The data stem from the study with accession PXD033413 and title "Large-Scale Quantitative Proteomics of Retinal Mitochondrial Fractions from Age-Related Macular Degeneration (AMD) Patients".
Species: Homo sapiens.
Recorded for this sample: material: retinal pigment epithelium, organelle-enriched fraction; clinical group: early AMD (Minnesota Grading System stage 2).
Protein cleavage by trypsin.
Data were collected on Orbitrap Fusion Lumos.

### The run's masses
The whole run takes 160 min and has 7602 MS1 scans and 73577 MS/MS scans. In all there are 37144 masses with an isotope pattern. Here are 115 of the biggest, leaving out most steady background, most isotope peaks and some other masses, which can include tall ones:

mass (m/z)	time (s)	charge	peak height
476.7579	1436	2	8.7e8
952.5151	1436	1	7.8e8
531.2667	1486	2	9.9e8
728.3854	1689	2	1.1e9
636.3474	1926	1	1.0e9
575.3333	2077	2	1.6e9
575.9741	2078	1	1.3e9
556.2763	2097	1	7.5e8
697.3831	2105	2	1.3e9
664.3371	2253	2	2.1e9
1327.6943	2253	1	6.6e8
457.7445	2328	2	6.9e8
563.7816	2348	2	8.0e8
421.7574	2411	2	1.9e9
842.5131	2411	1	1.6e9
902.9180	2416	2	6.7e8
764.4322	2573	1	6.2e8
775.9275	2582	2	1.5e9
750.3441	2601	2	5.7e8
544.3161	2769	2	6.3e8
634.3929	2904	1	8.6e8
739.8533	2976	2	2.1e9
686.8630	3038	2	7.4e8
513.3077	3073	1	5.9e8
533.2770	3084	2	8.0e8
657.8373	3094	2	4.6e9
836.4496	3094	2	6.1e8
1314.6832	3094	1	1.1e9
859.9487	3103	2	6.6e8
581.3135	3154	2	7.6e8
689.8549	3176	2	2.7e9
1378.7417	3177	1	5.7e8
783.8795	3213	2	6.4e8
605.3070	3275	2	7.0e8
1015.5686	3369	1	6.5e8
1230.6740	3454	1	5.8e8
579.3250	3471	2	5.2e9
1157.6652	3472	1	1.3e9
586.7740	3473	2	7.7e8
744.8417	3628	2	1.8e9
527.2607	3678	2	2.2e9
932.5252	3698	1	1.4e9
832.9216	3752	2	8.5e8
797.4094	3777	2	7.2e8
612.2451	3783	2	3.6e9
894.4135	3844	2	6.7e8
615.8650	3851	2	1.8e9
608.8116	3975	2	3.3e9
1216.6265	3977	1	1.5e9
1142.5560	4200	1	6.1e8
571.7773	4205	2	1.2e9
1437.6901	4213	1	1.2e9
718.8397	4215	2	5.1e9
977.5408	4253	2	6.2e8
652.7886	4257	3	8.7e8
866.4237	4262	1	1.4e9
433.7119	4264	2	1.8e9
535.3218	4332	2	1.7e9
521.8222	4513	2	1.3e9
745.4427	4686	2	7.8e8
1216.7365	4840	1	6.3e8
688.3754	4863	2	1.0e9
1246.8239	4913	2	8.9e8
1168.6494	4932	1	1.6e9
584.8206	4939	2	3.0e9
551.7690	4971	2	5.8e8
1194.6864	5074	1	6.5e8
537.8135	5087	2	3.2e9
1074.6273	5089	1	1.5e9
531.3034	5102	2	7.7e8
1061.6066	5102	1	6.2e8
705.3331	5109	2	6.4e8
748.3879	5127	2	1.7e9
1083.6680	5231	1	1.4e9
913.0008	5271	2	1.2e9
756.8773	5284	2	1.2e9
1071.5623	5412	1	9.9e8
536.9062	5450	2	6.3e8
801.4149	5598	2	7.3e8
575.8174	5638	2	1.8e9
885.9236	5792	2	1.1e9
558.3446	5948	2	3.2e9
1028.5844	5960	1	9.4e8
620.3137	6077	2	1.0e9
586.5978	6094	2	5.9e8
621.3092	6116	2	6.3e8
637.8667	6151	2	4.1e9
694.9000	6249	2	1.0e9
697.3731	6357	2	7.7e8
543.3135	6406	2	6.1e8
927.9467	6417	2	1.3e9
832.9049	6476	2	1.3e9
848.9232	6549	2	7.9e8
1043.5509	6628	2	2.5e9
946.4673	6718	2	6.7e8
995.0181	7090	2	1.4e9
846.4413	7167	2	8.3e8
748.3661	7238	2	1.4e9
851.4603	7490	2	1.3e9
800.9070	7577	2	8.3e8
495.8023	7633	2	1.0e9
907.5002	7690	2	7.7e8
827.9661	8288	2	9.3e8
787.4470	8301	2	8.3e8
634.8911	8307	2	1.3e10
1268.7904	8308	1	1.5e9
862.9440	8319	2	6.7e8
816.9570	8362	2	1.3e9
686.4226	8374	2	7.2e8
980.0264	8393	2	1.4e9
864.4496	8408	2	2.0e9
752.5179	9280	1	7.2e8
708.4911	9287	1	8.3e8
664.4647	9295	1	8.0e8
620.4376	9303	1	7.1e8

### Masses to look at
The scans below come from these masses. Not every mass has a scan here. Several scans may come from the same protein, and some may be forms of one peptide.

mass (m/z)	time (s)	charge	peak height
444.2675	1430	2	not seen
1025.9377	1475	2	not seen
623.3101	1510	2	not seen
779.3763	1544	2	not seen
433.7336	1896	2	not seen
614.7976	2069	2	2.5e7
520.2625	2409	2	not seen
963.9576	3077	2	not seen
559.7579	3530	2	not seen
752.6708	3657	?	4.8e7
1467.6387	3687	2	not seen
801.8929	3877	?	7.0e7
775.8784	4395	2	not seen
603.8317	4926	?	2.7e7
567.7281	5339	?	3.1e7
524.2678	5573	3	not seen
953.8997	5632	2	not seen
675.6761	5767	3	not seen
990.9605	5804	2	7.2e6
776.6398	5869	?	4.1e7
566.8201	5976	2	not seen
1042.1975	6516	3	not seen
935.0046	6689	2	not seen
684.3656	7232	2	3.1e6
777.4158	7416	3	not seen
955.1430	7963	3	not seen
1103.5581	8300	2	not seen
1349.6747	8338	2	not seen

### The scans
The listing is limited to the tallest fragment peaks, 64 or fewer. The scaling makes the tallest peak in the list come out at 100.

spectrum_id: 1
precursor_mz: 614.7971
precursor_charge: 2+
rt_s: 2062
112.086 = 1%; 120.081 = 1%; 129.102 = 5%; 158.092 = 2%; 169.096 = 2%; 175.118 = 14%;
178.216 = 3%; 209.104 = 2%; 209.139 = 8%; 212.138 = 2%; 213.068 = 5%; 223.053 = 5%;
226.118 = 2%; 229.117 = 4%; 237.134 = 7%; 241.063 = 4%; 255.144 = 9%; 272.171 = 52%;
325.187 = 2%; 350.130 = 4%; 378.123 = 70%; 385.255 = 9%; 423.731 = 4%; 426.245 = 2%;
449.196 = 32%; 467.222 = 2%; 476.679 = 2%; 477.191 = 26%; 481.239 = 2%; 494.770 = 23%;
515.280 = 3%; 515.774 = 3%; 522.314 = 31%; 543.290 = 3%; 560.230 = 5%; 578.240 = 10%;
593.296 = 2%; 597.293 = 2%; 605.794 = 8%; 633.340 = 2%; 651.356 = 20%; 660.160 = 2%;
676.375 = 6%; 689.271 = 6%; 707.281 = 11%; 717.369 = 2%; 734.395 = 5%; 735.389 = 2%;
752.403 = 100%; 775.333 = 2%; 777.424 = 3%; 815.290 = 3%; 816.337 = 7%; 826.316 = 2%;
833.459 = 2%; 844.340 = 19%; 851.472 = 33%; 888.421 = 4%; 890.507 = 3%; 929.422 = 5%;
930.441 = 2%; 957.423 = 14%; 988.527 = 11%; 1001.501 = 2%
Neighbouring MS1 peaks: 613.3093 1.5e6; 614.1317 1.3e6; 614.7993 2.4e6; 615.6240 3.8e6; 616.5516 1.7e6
Best candidate: C(+39.99)PHVTEHIPR, probability 90%
Explained peaks:
112.086  immonium R-NH3
158.092  y1-NH3
175.118  y1
209.139  internal HV-CO
213.068  a2
223.053  b2-H2O
237.134  internal HV
241.063  b2
255.144  y2-NH3
272.171  y2
350.130  a3
378.123  b3
385.255  y3
449.196  a4
467.222  internal HVTE
477.191  b4
481.239  internal TEHI
494.770  y8++
522.314  y4
543.290  y9++
560.230  b5-H2O
578.240  b5
605.794  p-H2O++
633.340  y5-H2O
651.356  y5
689.271  b6-H2O
707.281  b6
734.395  y6-H2O
752.403  y6
833.459  y7-H2O
844.340  b7
851.472  y7
929.422  a8
957.423  b8
988.527  y8

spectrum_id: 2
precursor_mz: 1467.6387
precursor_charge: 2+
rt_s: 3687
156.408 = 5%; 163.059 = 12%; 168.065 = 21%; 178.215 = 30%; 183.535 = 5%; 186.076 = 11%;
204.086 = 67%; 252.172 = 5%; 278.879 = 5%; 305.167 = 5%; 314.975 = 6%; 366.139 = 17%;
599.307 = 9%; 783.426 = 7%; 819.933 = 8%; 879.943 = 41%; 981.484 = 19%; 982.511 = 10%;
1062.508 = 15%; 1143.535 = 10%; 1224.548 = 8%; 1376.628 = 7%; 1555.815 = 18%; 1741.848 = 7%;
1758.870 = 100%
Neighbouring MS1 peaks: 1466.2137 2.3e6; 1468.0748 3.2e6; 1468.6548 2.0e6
Best candidate: SAN(+1378.48)STLAQALHWTR, probability 90%
Explained peaks:
168.065  ox HexNAc-2H2O
186.076  ox HexNAc-H2O
204.086  ox HexNAc
366.139  ox HexHexNAc
599.307  y4
783.426  y6
879.943  Y1++
981.484  Y2++
982.511  y8
1062.508  Y3++
1143.535  Y4++
1224.548  Y5++
1555.815  Y0
1758.870  Y1

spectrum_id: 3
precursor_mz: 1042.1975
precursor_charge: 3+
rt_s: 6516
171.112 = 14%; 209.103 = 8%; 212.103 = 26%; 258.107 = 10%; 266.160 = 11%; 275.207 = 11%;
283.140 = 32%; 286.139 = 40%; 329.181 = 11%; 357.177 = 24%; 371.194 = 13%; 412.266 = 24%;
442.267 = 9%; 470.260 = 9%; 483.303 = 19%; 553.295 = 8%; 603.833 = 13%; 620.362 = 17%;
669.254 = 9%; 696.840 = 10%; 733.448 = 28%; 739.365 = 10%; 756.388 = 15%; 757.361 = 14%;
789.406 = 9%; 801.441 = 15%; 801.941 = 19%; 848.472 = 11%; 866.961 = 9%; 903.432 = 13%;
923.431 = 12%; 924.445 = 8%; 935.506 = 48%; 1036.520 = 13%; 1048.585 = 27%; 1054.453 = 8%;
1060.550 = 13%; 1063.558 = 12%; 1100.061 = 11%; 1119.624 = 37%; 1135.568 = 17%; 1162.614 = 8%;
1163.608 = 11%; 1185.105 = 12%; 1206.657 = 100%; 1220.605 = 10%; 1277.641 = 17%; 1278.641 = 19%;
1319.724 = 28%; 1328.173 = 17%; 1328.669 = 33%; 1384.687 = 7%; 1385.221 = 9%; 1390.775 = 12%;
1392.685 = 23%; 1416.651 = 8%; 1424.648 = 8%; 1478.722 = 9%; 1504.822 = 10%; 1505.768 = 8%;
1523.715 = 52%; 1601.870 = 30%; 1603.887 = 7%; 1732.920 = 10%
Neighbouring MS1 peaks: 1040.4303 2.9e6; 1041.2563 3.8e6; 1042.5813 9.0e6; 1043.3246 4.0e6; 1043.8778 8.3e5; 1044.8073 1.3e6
Best candidate: S(+27.99)GLAIVSQHDLDQLQADAINAFGESLQKK, probability 35%
Explained peaks:
275.207  y2
286.139  b3
329.181  a4
357.177  b4
442.267  a5
470.260  b5
696.840  b13++
866.961  y16++
1278.641  y23++
1328.173  y24++
1328.669  y24++ isotope
1392.685  b13
1505.768  b14
1732.920  y16

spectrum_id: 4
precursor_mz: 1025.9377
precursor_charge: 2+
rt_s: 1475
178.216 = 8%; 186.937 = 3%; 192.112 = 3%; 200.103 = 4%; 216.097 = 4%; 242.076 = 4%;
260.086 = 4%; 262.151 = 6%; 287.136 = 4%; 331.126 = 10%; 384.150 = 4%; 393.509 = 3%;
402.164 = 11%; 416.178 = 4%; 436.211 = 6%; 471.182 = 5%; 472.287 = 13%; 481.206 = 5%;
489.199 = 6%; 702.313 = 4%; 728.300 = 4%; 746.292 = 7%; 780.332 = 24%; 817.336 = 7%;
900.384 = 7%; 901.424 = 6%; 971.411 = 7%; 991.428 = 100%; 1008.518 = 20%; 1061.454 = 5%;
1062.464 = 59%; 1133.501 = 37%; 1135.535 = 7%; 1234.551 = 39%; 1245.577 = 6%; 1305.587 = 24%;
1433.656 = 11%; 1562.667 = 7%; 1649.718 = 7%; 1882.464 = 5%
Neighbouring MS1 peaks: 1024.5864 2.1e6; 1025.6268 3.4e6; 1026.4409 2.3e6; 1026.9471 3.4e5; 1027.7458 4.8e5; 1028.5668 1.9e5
Best candidate: DSGAASEQATAAPNPC(+57.02)SSSSR, probability 99%
Explained peaks:
200.103  internal QA
216.097  internal SGA
242.076  b3-H2O
260.086  b3
262.151  y2
287.136  internal SGAA
331.126  b4
384.150  b5-H2O
402.164  b5
416.178  internal ASEQ
436.211  y4
471.182  b6-H2O
489.199  b6
746.292  b8
780.332  y7
817.336  b9
971.411  b11-H2O
991.428  y9
1062.464  y10
1133.501  y11
1234.551  y12
1305.587  y13
1433.656  y14
1649.718  y16

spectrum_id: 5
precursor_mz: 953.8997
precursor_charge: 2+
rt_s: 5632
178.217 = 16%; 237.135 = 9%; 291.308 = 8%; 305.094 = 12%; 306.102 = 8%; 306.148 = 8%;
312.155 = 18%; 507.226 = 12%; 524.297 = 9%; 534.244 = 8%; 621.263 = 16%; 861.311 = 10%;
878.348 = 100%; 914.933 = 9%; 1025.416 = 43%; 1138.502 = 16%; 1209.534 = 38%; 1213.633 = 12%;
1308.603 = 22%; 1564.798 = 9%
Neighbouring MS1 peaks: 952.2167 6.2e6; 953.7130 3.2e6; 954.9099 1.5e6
Best candidate: GC(+57.02)SMYVALFPC(+57.02)NEC(+57.02)AK, probability 99%
Explained peaks:
305.094  b3
507.226  y4
621.263  y5
861.311  y7-NH3
878.348  y7
1025.416  y8
1138.502  y9
1209.534  y10
1308.603  y11

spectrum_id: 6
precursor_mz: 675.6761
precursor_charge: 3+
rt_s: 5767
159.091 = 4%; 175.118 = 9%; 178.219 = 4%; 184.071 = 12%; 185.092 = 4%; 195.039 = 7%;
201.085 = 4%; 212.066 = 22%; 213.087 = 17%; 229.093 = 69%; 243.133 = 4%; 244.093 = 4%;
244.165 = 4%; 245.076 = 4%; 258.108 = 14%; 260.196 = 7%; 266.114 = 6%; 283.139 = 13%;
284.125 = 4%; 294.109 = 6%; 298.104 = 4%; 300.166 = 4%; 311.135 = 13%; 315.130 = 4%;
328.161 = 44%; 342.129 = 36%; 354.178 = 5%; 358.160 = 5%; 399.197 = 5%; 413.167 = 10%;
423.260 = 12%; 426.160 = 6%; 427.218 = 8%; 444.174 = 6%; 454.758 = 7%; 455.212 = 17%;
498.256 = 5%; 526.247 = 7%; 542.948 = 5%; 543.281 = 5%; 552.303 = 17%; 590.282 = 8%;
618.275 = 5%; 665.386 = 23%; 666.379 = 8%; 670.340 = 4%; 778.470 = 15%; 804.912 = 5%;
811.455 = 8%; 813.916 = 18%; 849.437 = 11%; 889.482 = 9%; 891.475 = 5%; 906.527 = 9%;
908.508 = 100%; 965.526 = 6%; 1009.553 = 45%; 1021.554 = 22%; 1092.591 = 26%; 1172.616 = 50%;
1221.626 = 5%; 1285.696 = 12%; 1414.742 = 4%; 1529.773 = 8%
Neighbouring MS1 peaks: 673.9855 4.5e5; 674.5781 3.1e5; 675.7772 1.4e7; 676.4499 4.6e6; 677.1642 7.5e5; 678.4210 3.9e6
Best candidate: NNVAPDELYTPHSWLLR, probability 99%
Explained peaks:
159.091  immonium W
175.118  y1
185.092  internal PD-CO
212.066  b2-NH3
213.087  internal PD
229.093  b2
243.133  internal EL
245.076  internal DE
284.125  internal APD
300.166  a3
311.135  b3-NH3
328.161  b3
342.129  internal PDE
358.160  internal DEL
399.197  b4
413.167  internal APDE
454.758  y7++
455.212  internal PDEL
618.275  internal PDELY
804.912  y13-H2O++
811.455  y6
813.916  y13++
849.437  y14++
891.475  y7-NH3
908.508  y7
1009.553  y8
1172.616  y9
1285.696  y10
1414.742  y11
1529.773  y12
Probable second peptide in the scan: GAEADQIIEYLK (2+, m/z 675.35): b3 258.108, y2 260.196, y3 423.260, b5 444.174, y4 552.303, y5 665.386, y6 778.470, y7 906.527, y8 1021.554, y9 1092.591, y10 1221.626

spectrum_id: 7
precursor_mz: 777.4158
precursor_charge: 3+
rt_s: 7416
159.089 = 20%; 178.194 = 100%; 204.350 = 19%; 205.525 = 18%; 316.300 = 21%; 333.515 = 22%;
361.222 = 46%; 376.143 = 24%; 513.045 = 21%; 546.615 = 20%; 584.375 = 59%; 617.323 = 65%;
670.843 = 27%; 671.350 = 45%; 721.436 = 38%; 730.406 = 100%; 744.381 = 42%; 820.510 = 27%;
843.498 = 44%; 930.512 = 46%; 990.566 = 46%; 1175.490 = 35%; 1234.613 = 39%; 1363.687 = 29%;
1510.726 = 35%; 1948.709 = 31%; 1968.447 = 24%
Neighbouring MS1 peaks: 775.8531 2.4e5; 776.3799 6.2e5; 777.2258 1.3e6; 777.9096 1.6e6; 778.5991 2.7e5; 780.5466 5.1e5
Best candidate: KTQLLHVFEEDFILNNLEK, probability 99%
Explained peaks:
361.222  b6++
584.375  b5
617.323  y5
670.843  b11++
721.436  b6
730.406  y6
744.381  b12++
820.510  b7
843.498  y7
990.566  y8
1234.613  y10
1363.687  y11
1510.726  y12

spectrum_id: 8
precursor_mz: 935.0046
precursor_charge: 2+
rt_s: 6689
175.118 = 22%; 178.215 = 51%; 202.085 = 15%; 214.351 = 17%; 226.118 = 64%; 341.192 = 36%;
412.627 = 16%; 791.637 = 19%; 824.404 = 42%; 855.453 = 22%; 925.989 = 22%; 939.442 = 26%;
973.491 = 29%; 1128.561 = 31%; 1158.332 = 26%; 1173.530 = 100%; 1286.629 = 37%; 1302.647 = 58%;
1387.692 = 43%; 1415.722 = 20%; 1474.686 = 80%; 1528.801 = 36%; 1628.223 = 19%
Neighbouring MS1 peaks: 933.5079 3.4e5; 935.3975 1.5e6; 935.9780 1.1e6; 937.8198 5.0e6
Best candidate: RPFGVAVMDITDIIHGK, probability 90%
Explained peaks:
341.192  y3
925.989  p-H2O++
973.491  b9
1302.647  b12
1415.722  b13
1528.801  b14

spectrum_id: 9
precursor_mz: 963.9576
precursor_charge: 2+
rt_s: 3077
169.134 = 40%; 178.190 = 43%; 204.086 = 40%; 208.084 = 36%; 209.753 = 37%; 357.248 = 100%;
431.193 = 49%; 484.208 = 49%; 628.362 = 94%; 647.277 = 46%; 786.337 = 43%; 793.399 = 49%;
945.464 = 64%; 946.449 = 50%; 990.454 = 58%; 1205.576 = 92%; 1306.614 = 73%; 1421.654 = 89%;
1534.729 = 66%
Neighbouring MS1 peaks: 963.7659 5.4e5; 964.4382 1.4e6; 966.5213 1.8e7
Best candidate: ASSFLDTSKDC(+57.02)SPSSPLK, probability 90%
Explained peaks:
357.248  y3
628.362  y6
990.454  y9
1205.576  y11
1306.614  y12
1421.654  y13
1534.729  y14

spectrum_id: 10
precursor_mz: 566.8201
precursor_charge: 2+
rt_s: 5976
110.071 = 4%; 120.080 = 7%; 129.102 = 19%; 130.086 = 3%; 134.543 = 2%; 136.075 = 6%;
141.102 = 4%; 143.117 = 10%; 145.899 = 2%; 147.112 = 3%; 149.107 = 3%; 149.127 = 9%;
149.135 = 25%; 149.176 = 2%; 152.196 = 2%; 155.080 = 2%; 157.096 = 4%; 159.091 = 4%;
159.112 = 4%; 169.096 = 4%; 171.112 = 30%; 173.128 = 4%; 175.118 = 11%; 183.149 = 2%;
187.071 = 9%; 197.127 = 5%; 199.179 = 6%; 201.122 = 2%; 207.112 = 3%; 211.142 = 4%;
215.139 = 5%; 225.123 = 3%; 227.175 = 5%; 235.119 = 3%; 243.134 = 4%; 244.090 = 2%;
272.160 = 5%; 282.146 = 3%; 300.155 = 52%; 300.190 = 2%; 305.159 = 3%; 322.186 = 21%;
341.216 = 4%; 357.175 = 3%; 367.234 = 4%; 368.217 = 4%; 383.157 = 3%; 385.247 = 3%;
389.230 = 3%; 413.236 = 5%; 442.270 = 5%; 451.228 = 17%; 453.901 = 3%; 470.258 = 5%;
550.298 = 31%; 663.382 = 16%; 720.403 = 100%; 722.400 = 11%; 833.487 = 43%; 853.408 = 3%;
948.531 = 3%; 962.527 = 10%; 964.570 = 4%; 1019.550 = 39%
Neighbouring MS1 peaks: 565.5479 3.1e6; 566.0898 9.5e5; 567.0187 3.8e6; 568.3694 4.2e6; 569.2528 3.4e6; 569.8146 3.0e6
Best candidate: LGELGLVEFR, probability 99%
Explained peaks:
120.080  immonium F
143.117  a2
171.112  b2
175.118  y1
187.071  internal GE
215.139  internal EL-CO
225.123  internal EL-H2O
243.134  internal EL
272.160  a3
282.146  b3-H2O
300.155  b3
305.159  y2-NH3
322.186  y2
357.175  internal GELG
385.247  a4
413.236  b4
451.228  y3
470.258  b5
550.298  y4
663.382  y5
720.403  y6
833.487  y7
962.527  y8
1019.550  y9

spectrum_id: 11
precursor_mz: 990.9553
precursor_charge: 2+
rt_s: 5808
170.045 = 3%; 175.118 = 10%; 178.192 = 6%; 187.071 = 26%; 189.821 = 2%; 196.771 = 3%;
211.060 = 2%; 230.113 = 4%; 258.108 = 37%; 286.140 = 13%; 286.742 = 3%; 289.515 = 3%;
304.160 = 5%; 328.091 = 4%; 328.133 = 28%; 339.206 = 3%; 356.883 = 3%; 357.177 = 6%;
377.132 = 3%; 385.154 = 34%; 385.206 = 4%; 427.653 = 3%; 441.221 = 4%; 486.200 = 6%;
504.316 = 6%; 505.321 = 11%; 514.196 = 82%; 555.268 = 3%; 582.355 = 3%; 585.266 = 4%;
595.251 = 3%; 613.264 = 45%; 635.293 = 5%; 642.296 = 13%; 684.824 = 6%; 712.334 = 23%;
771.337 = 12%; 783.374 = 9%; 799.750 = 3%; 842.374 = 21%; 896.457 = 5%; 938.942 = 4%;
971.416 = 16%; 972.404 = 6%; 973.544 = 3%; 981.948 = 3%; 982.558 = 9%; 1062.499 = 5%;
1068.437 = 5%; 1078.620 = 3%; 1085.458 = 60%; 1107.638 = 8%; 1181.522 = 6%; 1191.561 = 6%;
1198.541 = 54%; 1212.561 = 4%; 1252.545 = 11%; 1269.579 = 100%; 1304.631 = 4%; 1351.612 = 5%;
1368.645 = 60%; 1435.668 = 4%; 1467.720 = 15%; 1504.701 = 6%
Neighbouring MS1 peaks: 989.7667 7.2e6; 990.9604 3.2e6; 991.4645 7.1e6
Best candidate: C(+39.99)IAGEVVALNEAESNHER, probability 70%
Explained peaks:
175.118  y1
187.071  internal GE
258.108  internal AGE
286.140  internal GEV
304.160  y2
328.133  b3
357.177  internal LNE
385.154  b4
385.206  internal GEVV
441.221  y3
486.200  a5
514.196  b5
555.268  y4
585.266  a6
595.251  b6-H2O
613.264  b6
635.293  y11++
642.296  y5
684.824  y12++
712.334  b7
771.337  y6
783.374  b8
842.374  y7
896.457  b9
971.416  y8
981.948  p-H2O++
1068.437  y9-NH3
1085.458  y9
1181.522  y10-NH3
1198.541  y10
1252.545  y11-NH3
1269.579  y11
1351.612  y12-NH3
1368.645  y12
1467.720  y13

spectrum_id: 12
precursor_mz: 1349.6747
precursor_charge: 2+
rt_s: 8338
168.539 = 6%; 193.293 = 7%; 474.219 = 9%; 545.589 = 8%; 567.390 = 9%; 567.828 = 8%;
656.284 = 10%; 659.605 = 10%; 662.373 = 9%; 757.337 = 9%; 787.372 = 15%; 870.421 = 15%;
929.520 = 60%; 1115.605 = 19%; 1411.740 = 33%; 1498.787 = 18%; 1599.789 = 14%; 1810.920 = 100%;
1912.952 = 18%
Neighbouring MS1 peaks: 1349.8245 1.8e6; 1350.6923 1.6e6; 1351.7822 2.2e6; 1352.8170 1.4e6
Best candidate: TGSLDEALTPNTSPAQWPGITC(+57.02)LIR, probability 90%
Explained peaks:
474.219  b5
656.284  b7-H2O
662.373  y5
787.372  b8
870.421  b9-H2O
929.520  y8
1115.605  y9
1411.740  y12
1498.787  y13
1810.920  y16

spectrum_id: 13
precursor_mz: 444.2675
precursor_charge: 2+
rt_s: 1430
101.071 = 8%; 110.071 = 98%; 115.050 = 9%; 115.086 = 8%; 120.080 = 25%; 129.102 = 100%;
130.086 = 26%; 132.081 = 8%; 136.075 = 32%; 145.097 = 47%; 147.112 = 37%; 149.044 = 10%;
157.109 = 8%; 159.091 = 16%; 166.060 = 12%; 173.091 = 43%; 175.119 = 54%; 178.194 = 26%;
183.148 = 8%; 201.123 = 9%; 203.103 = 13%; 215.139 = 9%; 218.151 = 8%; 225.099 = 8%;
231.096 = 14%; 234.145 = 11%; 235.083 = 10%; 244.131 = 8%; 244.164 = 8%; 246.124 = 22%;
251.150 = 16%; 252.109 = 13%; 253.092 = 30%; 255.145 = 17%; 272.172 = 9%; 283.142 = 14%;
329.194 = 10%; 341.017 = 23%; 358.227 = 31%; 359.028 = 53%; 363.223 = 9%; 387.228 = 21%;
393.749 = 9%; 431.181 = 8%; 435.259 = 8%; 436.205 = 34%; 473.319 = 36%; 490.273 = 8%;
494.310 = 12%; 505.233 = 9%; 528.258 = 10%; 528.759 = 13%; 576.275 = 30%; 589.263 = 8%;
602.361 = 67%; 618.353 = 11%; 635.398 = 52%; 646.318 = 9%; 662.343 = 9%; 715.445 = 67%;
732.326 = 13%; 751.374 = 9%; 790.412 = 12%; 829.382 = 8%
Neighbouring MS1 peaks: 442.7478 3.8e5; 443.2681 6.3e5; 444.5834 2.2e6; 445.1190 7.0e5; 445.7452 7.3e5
Best candidate: TALEAVKR, probability 99%
Explained peaks:
145.097  a2
157.109  y1-H2O
173.091  b2
175.119  y1
358.227  y6++
393.749  y7++
435.259  p-H2O++
473.319  y4
602.361  y5
715.445  y6

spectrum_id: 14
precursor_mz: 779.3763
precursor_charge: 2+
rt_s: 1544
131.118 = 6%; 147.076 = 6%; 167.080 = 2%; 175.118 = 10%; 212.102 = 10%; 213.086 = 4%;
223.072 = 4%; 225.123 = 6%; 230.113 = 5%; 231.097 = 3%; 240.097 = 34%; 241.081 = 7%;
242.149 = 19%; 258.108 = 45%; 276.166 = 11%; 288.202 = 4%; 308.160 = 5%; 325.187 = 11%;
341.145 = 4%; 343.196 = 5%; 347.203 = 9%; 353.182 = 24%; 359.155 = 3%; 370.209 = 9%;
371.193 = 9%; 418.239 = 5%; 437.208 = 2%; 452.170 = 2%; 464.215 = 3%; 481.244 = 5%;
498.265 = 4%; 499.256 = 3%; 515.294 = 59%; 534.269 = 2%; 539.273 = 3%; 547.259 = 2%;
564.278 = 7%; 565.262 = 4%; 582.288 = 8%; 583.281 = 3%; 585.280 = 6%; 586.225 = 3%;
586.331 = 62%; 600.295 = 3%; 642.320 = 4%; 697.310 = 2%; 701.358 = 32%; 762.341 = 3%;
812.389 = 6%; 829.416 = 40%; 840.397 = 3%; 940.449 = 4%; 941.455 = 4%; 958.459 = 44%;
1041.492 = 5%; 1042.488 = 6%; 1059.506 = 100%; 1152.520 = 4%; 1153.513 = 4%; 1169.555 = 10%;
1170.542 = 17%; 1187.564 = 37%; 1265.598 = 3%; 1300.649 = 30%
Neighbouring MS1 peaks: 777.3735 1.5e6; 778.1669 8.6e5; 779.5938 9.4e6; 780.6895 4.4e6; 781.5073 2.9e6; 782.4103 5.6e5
Best candidate: EQLQTEQDAPAATR, probability 99%
Explained peaks:
175.118  y1
213.086  internal TE-H2O
230.113  a2
231.097  internal TE
240.097  b2-H2O
241.081  b2-NH3
242.149  internal QL
258.108  b2
276.166  y2
341.145  internal QTE-H2O
343.196  a3
347.203  y3
353.182  b3-H2O
359.155  internal QTE
370.209  internal QLQ
371.193  b3
418.239  y4
481.244  b4-H2O
498.265  y5-NH3
499.256  b4
515.294  y5
582.288  b5-H2O
585.280  y11-H2O++
586.331  y6
600.295  b5
642.320  y12-NH3++
701.358  y7
812.389  y8-NH3
829.416  y8
940.449  y9-H2O
941.455  y9-H2O isotope
958.459  y9
1041.492  y10-H2O
1042.488  y10-NH3
1059.506  y10
1169.555  y11-H2O
1170.542  y11-NH3
1187.564  y11
1300.649  y12

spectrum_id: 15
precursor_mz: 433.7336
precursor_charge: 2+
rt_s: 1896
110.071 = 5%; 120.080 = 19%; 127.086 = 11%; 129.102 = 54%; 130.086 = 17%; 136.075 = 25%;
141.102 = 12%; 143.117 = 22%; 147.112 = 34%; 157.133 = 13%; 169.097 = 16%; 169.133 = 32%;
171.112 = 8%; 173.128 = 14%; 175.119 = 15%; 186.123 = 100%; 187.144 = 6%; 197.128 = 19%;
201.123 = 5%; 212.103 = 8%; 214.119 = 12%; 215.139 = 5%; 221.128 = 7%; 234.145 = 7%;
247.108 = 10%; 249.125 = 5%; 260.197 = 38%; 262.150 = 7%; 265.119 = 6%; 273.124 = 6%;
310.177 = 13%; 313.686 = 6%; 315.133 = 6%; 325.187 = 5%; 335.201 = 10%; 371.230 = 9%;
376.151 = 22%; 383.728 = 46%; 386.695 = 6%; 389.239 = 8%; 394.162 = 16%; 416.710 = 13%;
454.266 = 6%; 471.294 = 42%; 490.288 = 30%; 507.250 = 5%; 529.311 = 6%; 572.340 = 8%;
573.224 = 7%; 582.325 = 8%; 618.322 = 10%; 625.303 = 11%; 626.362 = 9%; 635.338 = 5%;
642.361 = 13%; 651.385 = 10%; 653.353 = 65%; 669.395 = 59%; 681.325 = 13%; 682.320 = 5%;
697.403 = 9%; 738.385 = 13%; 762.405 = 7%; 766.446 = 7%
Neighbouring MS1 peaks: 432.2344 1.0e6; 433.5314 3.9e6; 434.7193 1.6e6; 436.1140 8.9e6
Best candidate: NVYTEIK, probability 99%
Explained peaks:
129.102  y1-H2O
130.086  y1-NH3
136.075  immonium Y
147.112  y1
186.123  a2
214.119  b2
260.197  y2
371.230  y3-H2O
376.151  internal YTE-H2O
389.239  y3
394.162  internal YTE
490.288  y4
635.338  y5-H2O
653.353  y5

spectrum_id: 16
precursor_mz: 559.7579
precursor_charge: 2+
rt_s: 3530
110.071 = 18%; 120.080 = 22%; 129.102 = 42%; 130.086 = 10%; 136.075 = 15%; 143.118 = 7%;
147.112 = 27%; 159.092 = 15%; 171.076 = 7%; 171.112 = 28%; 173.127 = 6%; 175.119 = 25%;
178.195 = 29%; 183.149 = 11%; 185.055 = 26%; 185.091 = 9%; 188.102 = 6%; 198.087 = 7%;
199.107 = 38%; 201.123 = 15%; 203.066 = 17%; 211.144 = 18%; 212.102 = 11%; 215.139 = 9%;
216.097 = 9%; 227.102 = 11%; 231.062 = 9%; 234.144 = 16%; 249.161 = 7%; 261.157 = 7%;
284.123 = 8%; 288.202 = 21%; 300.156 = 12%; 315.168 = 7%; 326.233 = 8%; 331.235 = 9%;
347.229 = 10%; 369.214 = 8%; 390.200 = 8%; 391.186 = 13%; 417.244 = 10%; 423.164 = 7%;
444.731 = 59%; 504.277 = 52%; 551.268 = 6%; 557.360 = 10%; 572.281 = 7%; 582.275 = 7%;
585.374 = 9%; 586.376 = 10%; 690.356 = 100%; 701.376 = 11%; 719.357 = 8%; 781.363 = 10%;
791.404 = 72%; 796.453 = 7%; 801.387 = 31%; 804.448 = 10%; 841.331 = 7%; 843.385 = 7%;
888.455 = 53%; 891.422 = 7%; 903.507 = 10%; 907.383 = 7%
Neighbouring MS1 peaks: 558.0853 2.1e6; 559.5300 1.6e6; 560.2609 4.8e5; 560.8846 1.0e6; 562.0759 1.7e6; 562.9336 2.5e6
Best candidate: DDPTWSELR, probability 99%
Explained peaks:
159.092  immonium W
175.119  y1
203.066  a2
231.062  b2
288.202  y2
417.244  y3
444.731  y7++
504.277  y4
690.356  y5
791.404  y6
888.455  y7

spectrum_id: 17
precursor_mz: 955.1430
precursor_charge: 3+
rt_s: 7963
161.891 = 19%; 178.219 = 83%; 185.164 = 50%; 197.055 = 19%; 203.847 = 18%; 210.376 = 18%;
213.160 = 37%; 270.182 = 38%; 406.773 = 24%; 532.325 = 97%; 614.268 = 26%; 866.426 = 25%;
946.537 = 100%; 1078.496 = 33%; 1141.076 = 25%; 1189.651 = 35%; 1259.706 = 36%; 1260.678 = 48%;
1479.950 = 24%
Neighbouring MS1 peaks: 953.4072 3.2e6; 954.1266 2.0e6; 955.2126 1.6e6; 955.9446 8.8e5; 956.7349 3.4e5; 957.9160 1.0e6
Best candidate: VLGIDSPVSELC(+57.02)SLNINMHHDPFLR, probability 60%
Explained peaks:
185.164  a2
213.160  b2
270.182  b3
532.325  y4

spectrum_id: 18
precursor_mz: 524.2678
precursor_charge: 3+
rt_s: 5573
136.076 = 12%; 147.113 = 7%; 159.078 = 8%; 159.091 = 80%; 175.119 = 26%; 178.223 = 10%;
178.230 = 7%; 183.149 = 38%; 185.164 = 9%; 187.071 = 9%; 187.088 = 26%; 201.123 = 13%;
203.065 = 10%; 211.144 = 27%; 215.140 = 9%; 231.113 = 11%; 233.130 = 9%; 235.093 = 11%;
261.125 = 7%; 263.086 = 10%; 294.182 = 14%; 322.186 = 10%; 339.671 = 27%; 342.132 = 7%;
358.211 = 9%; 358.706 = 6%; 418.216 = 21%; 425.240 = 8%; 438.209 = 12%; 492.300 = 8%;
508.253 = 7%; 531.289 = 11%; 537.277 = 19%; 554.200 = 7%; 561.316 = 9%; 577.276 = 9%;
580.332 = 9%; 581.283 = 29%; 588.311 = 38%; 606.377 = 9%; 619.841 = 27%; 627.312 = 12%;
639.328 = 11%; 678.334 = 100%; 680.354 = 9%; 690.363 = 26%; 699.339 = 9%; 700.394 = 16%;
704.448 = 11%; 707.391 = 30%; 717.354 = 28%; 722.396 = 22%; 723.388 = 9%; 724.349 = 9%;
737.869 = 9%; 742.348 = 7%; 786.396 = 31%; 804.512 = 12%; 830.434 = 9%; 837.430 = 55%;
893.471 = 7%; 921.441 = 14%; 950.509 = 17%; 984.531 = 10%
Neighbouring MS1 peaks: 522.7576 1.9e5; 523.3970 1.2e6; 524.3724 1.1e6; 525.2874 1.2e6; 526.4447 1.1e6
Best candidate: HNSVVLGWPYGWR, probability 99%
Explained peaks:
136.076  immonium Y
159.091  immonium W
175.119  y1
339.671  y5++
418.216  y3
438.209  b4
537.277  b5
581.283  y4
678.334  y5
690.363  b7-NH3
707.391  b7
893.471  b8
921.441  y7

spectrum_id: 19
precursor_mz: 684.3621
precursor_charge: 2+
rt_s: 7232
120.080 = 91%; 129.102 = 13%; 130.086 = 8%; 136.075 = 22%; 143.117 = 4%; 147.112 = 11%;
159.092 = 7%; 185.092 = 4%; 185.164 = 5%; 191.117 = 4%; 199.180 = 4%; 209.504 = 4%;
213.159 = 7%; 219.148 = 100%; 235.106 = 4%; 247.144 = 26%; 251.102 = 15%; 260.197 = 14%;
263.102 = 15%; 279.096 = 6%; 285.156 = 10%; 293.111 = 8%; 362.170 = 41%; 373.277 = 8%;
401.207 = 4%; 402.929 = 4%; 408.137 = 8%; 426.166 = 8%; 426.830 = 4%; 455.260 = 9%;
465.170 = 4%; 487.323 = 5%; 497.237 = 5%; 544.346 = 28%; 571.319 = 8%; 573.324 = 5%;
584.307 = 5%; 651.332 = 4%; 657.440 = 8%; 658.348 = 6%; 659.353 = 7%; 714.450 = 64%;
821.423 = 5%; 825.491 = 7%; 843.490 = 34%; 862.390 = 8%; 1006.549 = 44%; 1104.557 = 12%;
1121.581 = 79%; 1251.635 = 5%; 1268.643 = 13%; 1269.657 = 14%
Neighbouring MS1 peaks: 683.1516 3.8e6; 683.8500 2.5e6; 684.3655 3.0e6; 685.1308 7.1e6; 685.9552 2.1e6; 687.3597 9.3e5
Best candidate: VFDYEGLGNLLK, probability 99%
Explained peaks:
120.080  immonium F
129.102  y1-H2O
130.086  y1-NH3
136.075  immonium Y
147.112  y1
219.148  a2
235.106  internal FD-CO
247.144  b2
251.102  internal DY-CO
260.197  y2
263.102  internal FD
279.096  internal DY
285.156  internal LGN
293.111  internal YE
362.170  b3
373.277  y3
408.137  internal DYE
426.166  internal FDY
487.323  y4
544.346  y5
714.450  y7
843.490  y8
1006.549  y9
1104.557  y10-NH3
1121.581  y10
1251.635  y11-NH3
1268.643  y11
1269.657  y11 isotope

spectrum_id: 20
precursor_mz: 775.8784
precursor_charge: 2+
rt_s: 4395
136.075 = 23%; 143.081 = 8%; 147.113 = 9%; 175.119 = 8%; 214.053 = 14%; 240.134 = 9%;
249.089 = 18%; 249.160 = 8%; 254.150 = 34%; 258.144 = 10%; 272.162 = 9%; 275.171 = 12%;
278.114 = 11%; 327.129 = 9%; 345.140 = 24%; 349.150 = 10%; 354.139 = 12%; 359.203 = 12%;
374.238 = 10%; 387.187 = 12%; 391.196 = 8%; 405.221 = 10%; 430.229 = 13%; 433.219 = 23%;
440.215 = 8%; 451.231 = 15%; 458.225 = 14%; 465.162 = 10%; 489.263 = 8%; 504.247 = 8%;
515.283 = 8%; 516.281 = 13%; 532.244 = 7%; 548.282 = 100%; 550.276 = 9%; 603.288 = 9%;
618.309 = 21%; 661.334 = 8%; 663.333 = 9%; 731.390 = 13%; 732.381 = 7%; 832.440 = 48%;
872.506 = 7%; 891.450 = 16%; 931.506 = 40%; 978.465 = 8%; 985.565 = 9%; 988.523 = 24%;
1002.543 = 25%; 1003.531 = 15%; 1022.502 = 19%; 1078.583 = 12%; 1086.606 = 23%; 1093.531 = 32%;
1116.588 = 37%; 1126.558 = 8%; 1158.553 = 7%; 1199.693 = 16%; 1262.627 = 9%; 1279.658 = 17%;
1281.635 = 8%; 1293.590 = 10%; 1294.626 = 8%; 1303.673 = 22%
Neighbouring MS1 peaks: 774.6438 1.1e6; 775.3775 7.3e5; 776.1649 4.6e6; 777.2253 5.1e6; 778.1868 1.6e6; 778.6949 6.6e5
Best candidate: AASDIAMTELPPTHP, probability 99%
Explained peaks:
143.081  b2
327.129  b4-H2O
345.140  b4
387.187  internal ASDI
430.229  a5
433.219  y4-H2O
440.215  b5-H2O
451.231  y4
458.225  b5
548.282  y5
661.334  y12++
891.450  y8
1022.502  y9
1093.531  y10

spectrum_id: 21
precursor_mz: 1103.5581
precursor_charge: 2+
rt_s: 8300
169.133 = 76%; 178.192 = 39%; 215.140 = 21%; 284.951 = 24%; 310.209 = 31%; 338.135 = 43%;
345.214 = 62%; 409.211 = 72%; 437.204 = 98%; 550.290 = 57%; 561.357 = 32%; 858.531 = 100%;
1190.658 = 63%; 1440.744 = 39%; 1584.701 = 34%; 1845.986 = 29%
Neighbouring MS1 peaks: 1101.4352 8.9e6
Best candidate: (-17.03)-QEPVITDSYSGSTPSITSLIK, probability 90%
Explained peaks:
215.140  internal IT
338.135  b3
409.211  a4
437.204  b4
550.290  b5
561.357  y5
858.531  y8
1190.658  y12
1440.744  y14

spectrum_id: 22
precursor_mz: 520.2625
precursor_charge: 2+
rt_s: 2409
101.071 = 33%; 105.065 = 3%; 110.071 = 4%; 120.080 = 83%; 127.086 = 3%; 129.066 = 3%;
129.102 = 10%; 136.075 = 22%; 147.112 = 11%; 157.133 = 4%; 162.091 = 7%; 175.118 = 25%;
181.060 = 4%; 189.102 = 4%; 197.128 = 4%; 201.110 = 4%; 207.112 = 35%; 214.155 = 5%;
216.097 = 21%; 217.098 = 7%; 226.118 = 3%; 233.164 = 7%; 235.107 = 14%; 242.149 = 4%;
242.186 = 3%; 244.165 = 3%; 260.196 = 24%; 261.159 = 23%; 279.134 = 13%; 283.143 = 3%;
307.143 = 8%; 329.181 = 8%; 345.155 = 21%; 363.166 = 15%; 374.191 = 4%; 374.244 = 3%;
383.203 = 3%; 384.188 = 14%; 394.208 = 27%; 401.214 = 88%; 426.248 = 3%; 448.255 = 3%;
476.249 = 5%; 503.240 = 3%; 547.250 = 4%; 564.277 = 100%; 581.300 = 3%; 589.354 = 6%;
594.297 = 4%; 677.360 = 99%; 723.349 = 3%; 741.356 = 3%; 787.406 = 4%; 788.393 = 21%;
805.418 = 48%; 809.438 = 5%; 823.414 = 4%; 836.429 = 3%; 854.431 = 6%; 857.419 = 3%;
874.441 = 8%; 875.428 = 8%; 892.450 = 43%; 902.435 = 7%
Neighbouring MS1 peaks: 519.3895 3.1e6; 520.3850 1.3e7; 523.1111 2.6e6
Best candidate: FSQLYPER, probability 99%
Explained peaks:
101.071  immonium Q
120.080  immonium F
136.075  immonium Y
175.118  y1
207.112  a2
214.155  internal QL-CO
216.097  internal SQ
217.098  b2-H2O
235.107  b2
242.149  internal QL
329.181  internal SQL
345.155  b3-H2O
363.166  b3
383.203  y3-H2O
384.188  y3-NH3
394.208  y6-H2O++
401.214  y3
448.255  a4
476.249  b4
547.250  y4-NH3
564.277  y4
677.360  y5
787.406  y6-H2O
788.393  y6-NH3
805.418  y6
874.441  y7-H2O
875.428  y7-NH3
892.450  y7

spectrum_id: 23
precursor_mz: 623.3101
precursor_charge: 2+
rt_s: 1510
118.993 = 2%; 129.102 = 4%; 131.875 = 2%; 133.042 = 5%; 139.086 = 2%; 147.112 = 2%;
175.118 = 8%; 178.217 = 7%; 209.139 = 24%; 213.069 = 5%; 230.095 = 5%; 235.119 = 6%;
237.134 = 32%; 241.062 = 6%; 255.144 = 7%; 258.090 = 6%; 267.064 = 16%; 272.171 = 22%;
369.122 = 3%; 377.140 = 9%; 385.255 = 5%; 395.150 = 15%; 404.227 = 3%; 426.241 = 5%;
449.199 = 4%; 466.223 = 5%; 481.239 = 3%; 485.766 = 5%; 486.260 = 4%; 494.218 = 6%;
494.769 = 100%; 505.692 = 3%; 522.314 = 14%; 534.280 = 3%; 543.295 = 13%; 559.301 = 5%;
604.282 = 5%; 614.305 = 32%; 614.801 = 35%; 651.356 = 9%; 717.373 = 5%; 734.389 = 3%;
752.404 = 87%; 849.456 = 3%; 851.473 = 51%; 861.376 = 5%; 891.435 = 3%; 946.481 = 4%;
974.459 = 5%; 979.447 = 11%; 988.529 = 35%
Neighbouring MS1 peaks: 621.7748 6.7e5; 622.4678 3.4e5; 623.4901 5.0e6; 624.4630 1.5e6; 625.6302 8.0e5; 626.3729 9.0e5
Against scan 1, this peptide measures about 17.03 Da heavier. Recurring here: that scan's y3, y4, y5, y6, y7, y8, y8++ and y9++. Shifted by that mass: that scan's b2 to 258.090, b3 to 395.150, b4 to 494.218, b8 to 974.459.
Best candidate: C(+57.02)PHVTEHIPR, probability 99%
Explained peaks:
133.042  a1
175.118  y1
209.139  internal HV-CO
230.095  a2
235.119  internal PH
237.134  internal HV
255.144  y2-NH3
258.090  b2
272.171  y2
377.140  b3-H2O
385.255  y3
395.150  b3
426.241  y7++
466.223  a4
481.239  internal TEHI
485.766  y8-H2O++
486.260  y8-NH3++
494.218  b4
494.769  y8++
522.314  y4
543.295  y9++
614.305  p-H2O++
614.801  p-NH3++
651.356  y5
734.389  y6-H2O
752.404  y6
851.473  y7
974.459  b8
988.529  y8

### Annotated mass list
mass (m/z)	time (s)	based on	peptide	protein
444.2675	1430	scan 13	TALEAVKR	LRCH4
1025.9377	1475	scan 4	DSGAASEQATAAPNPC(+57.02)SSSSR	LMF2
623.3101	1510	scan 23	C(+57.02)PHVTEHIPR	LSS
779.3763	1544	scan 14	EQLQTEQDAPAATR	RNF170
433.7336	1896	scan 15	NVYTEIK	ITPR1 (or a close relative)
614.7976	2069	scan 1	C(+39.99)PHVTEHIPR	LSS
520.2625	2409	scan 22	FSQLYPER	LSS
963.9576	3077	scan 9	ASSFLDTSKDC(+57.02)SPSSPLK	DMXL1
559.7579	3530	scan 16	DDPTWSELR	DMXL1
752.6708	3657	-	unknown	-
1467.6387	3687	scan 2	SAN(+1378.48)STLAQALHWTR	LMF2
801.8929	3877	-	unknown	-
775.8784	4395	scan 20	AASDIAMTELPPTHP	YWHAE
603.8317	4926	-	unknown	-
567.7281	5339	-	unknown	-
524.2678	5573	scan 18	HNSVVLGWPYGWR	SLC12A4
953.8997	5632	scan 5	GC(+57.02)SMYVALFPC(+57.02)NEC(+57.02)AK	DCTD
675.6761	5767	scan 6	NNVAPDELYTPHSWLLR	LSS
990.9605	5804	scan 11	C(+39.99)IAGEVVALNEAESNHER (uncertain)	DMXL1, if the peptide is right
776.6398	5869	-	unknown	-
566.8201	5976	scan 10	LGELGLVEFR	TCIRG1
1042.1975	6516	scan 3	S(+27.99)GLAIVSQHDLDQLQADAINAFGESLQKK (only a guess)	NUP205, if the peptide is right
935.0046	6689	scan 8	RPFGVAVMDITDIIHGK	DOCK5
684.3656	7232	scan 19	VFDYEGLGNLLK	DOCK5
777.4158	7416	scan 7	KTQLLHVFEEDFILNNLEK	DMXL1
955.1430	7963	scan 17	VLGIDSPVSELC(+57.02)SLNINMHHDPFLR (uncertain)	DMXL1, if the peptide is right
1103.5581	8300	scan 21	(-17.03)-QEPVITDSYSGSTPSITSLIK	DMXL1
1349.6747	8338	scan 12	TGSLDEALTPNTSPAQWPGITC(+57.02)LIR	DMXL1

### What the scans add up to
- Scans 1, 6, 22 and 23: 3 peptides of Lanosterol synthase (LSS, P48449). These scans cover residues 278-294, 471-480 and 719-726 of its 732 residues.
- Scans 2 and 4: 2 peptides of Lipase maturation factor 2 (LMF2, Q9BU23). These scans cover residues 614-627 and 681-701 of its 707 residues.
- Scans 7, 9, 12, 16 and 21: 5 peptides of DmX-like protein 1 (DMXL1, Q9Y485). These scans cover residues 826-844, 1247-1267, 1596-1604, 1894-1911 and 2278-2302 of its 3027 residues. Scans 11 and 17 may belong here too.
- Scans 8 and 19: 2 peptides of Dedicator of cytokinesis protein 5 (DOCK5, Q9H7D0). These scans cover residues 320-336 and 1332-1343 of its 1870 residues.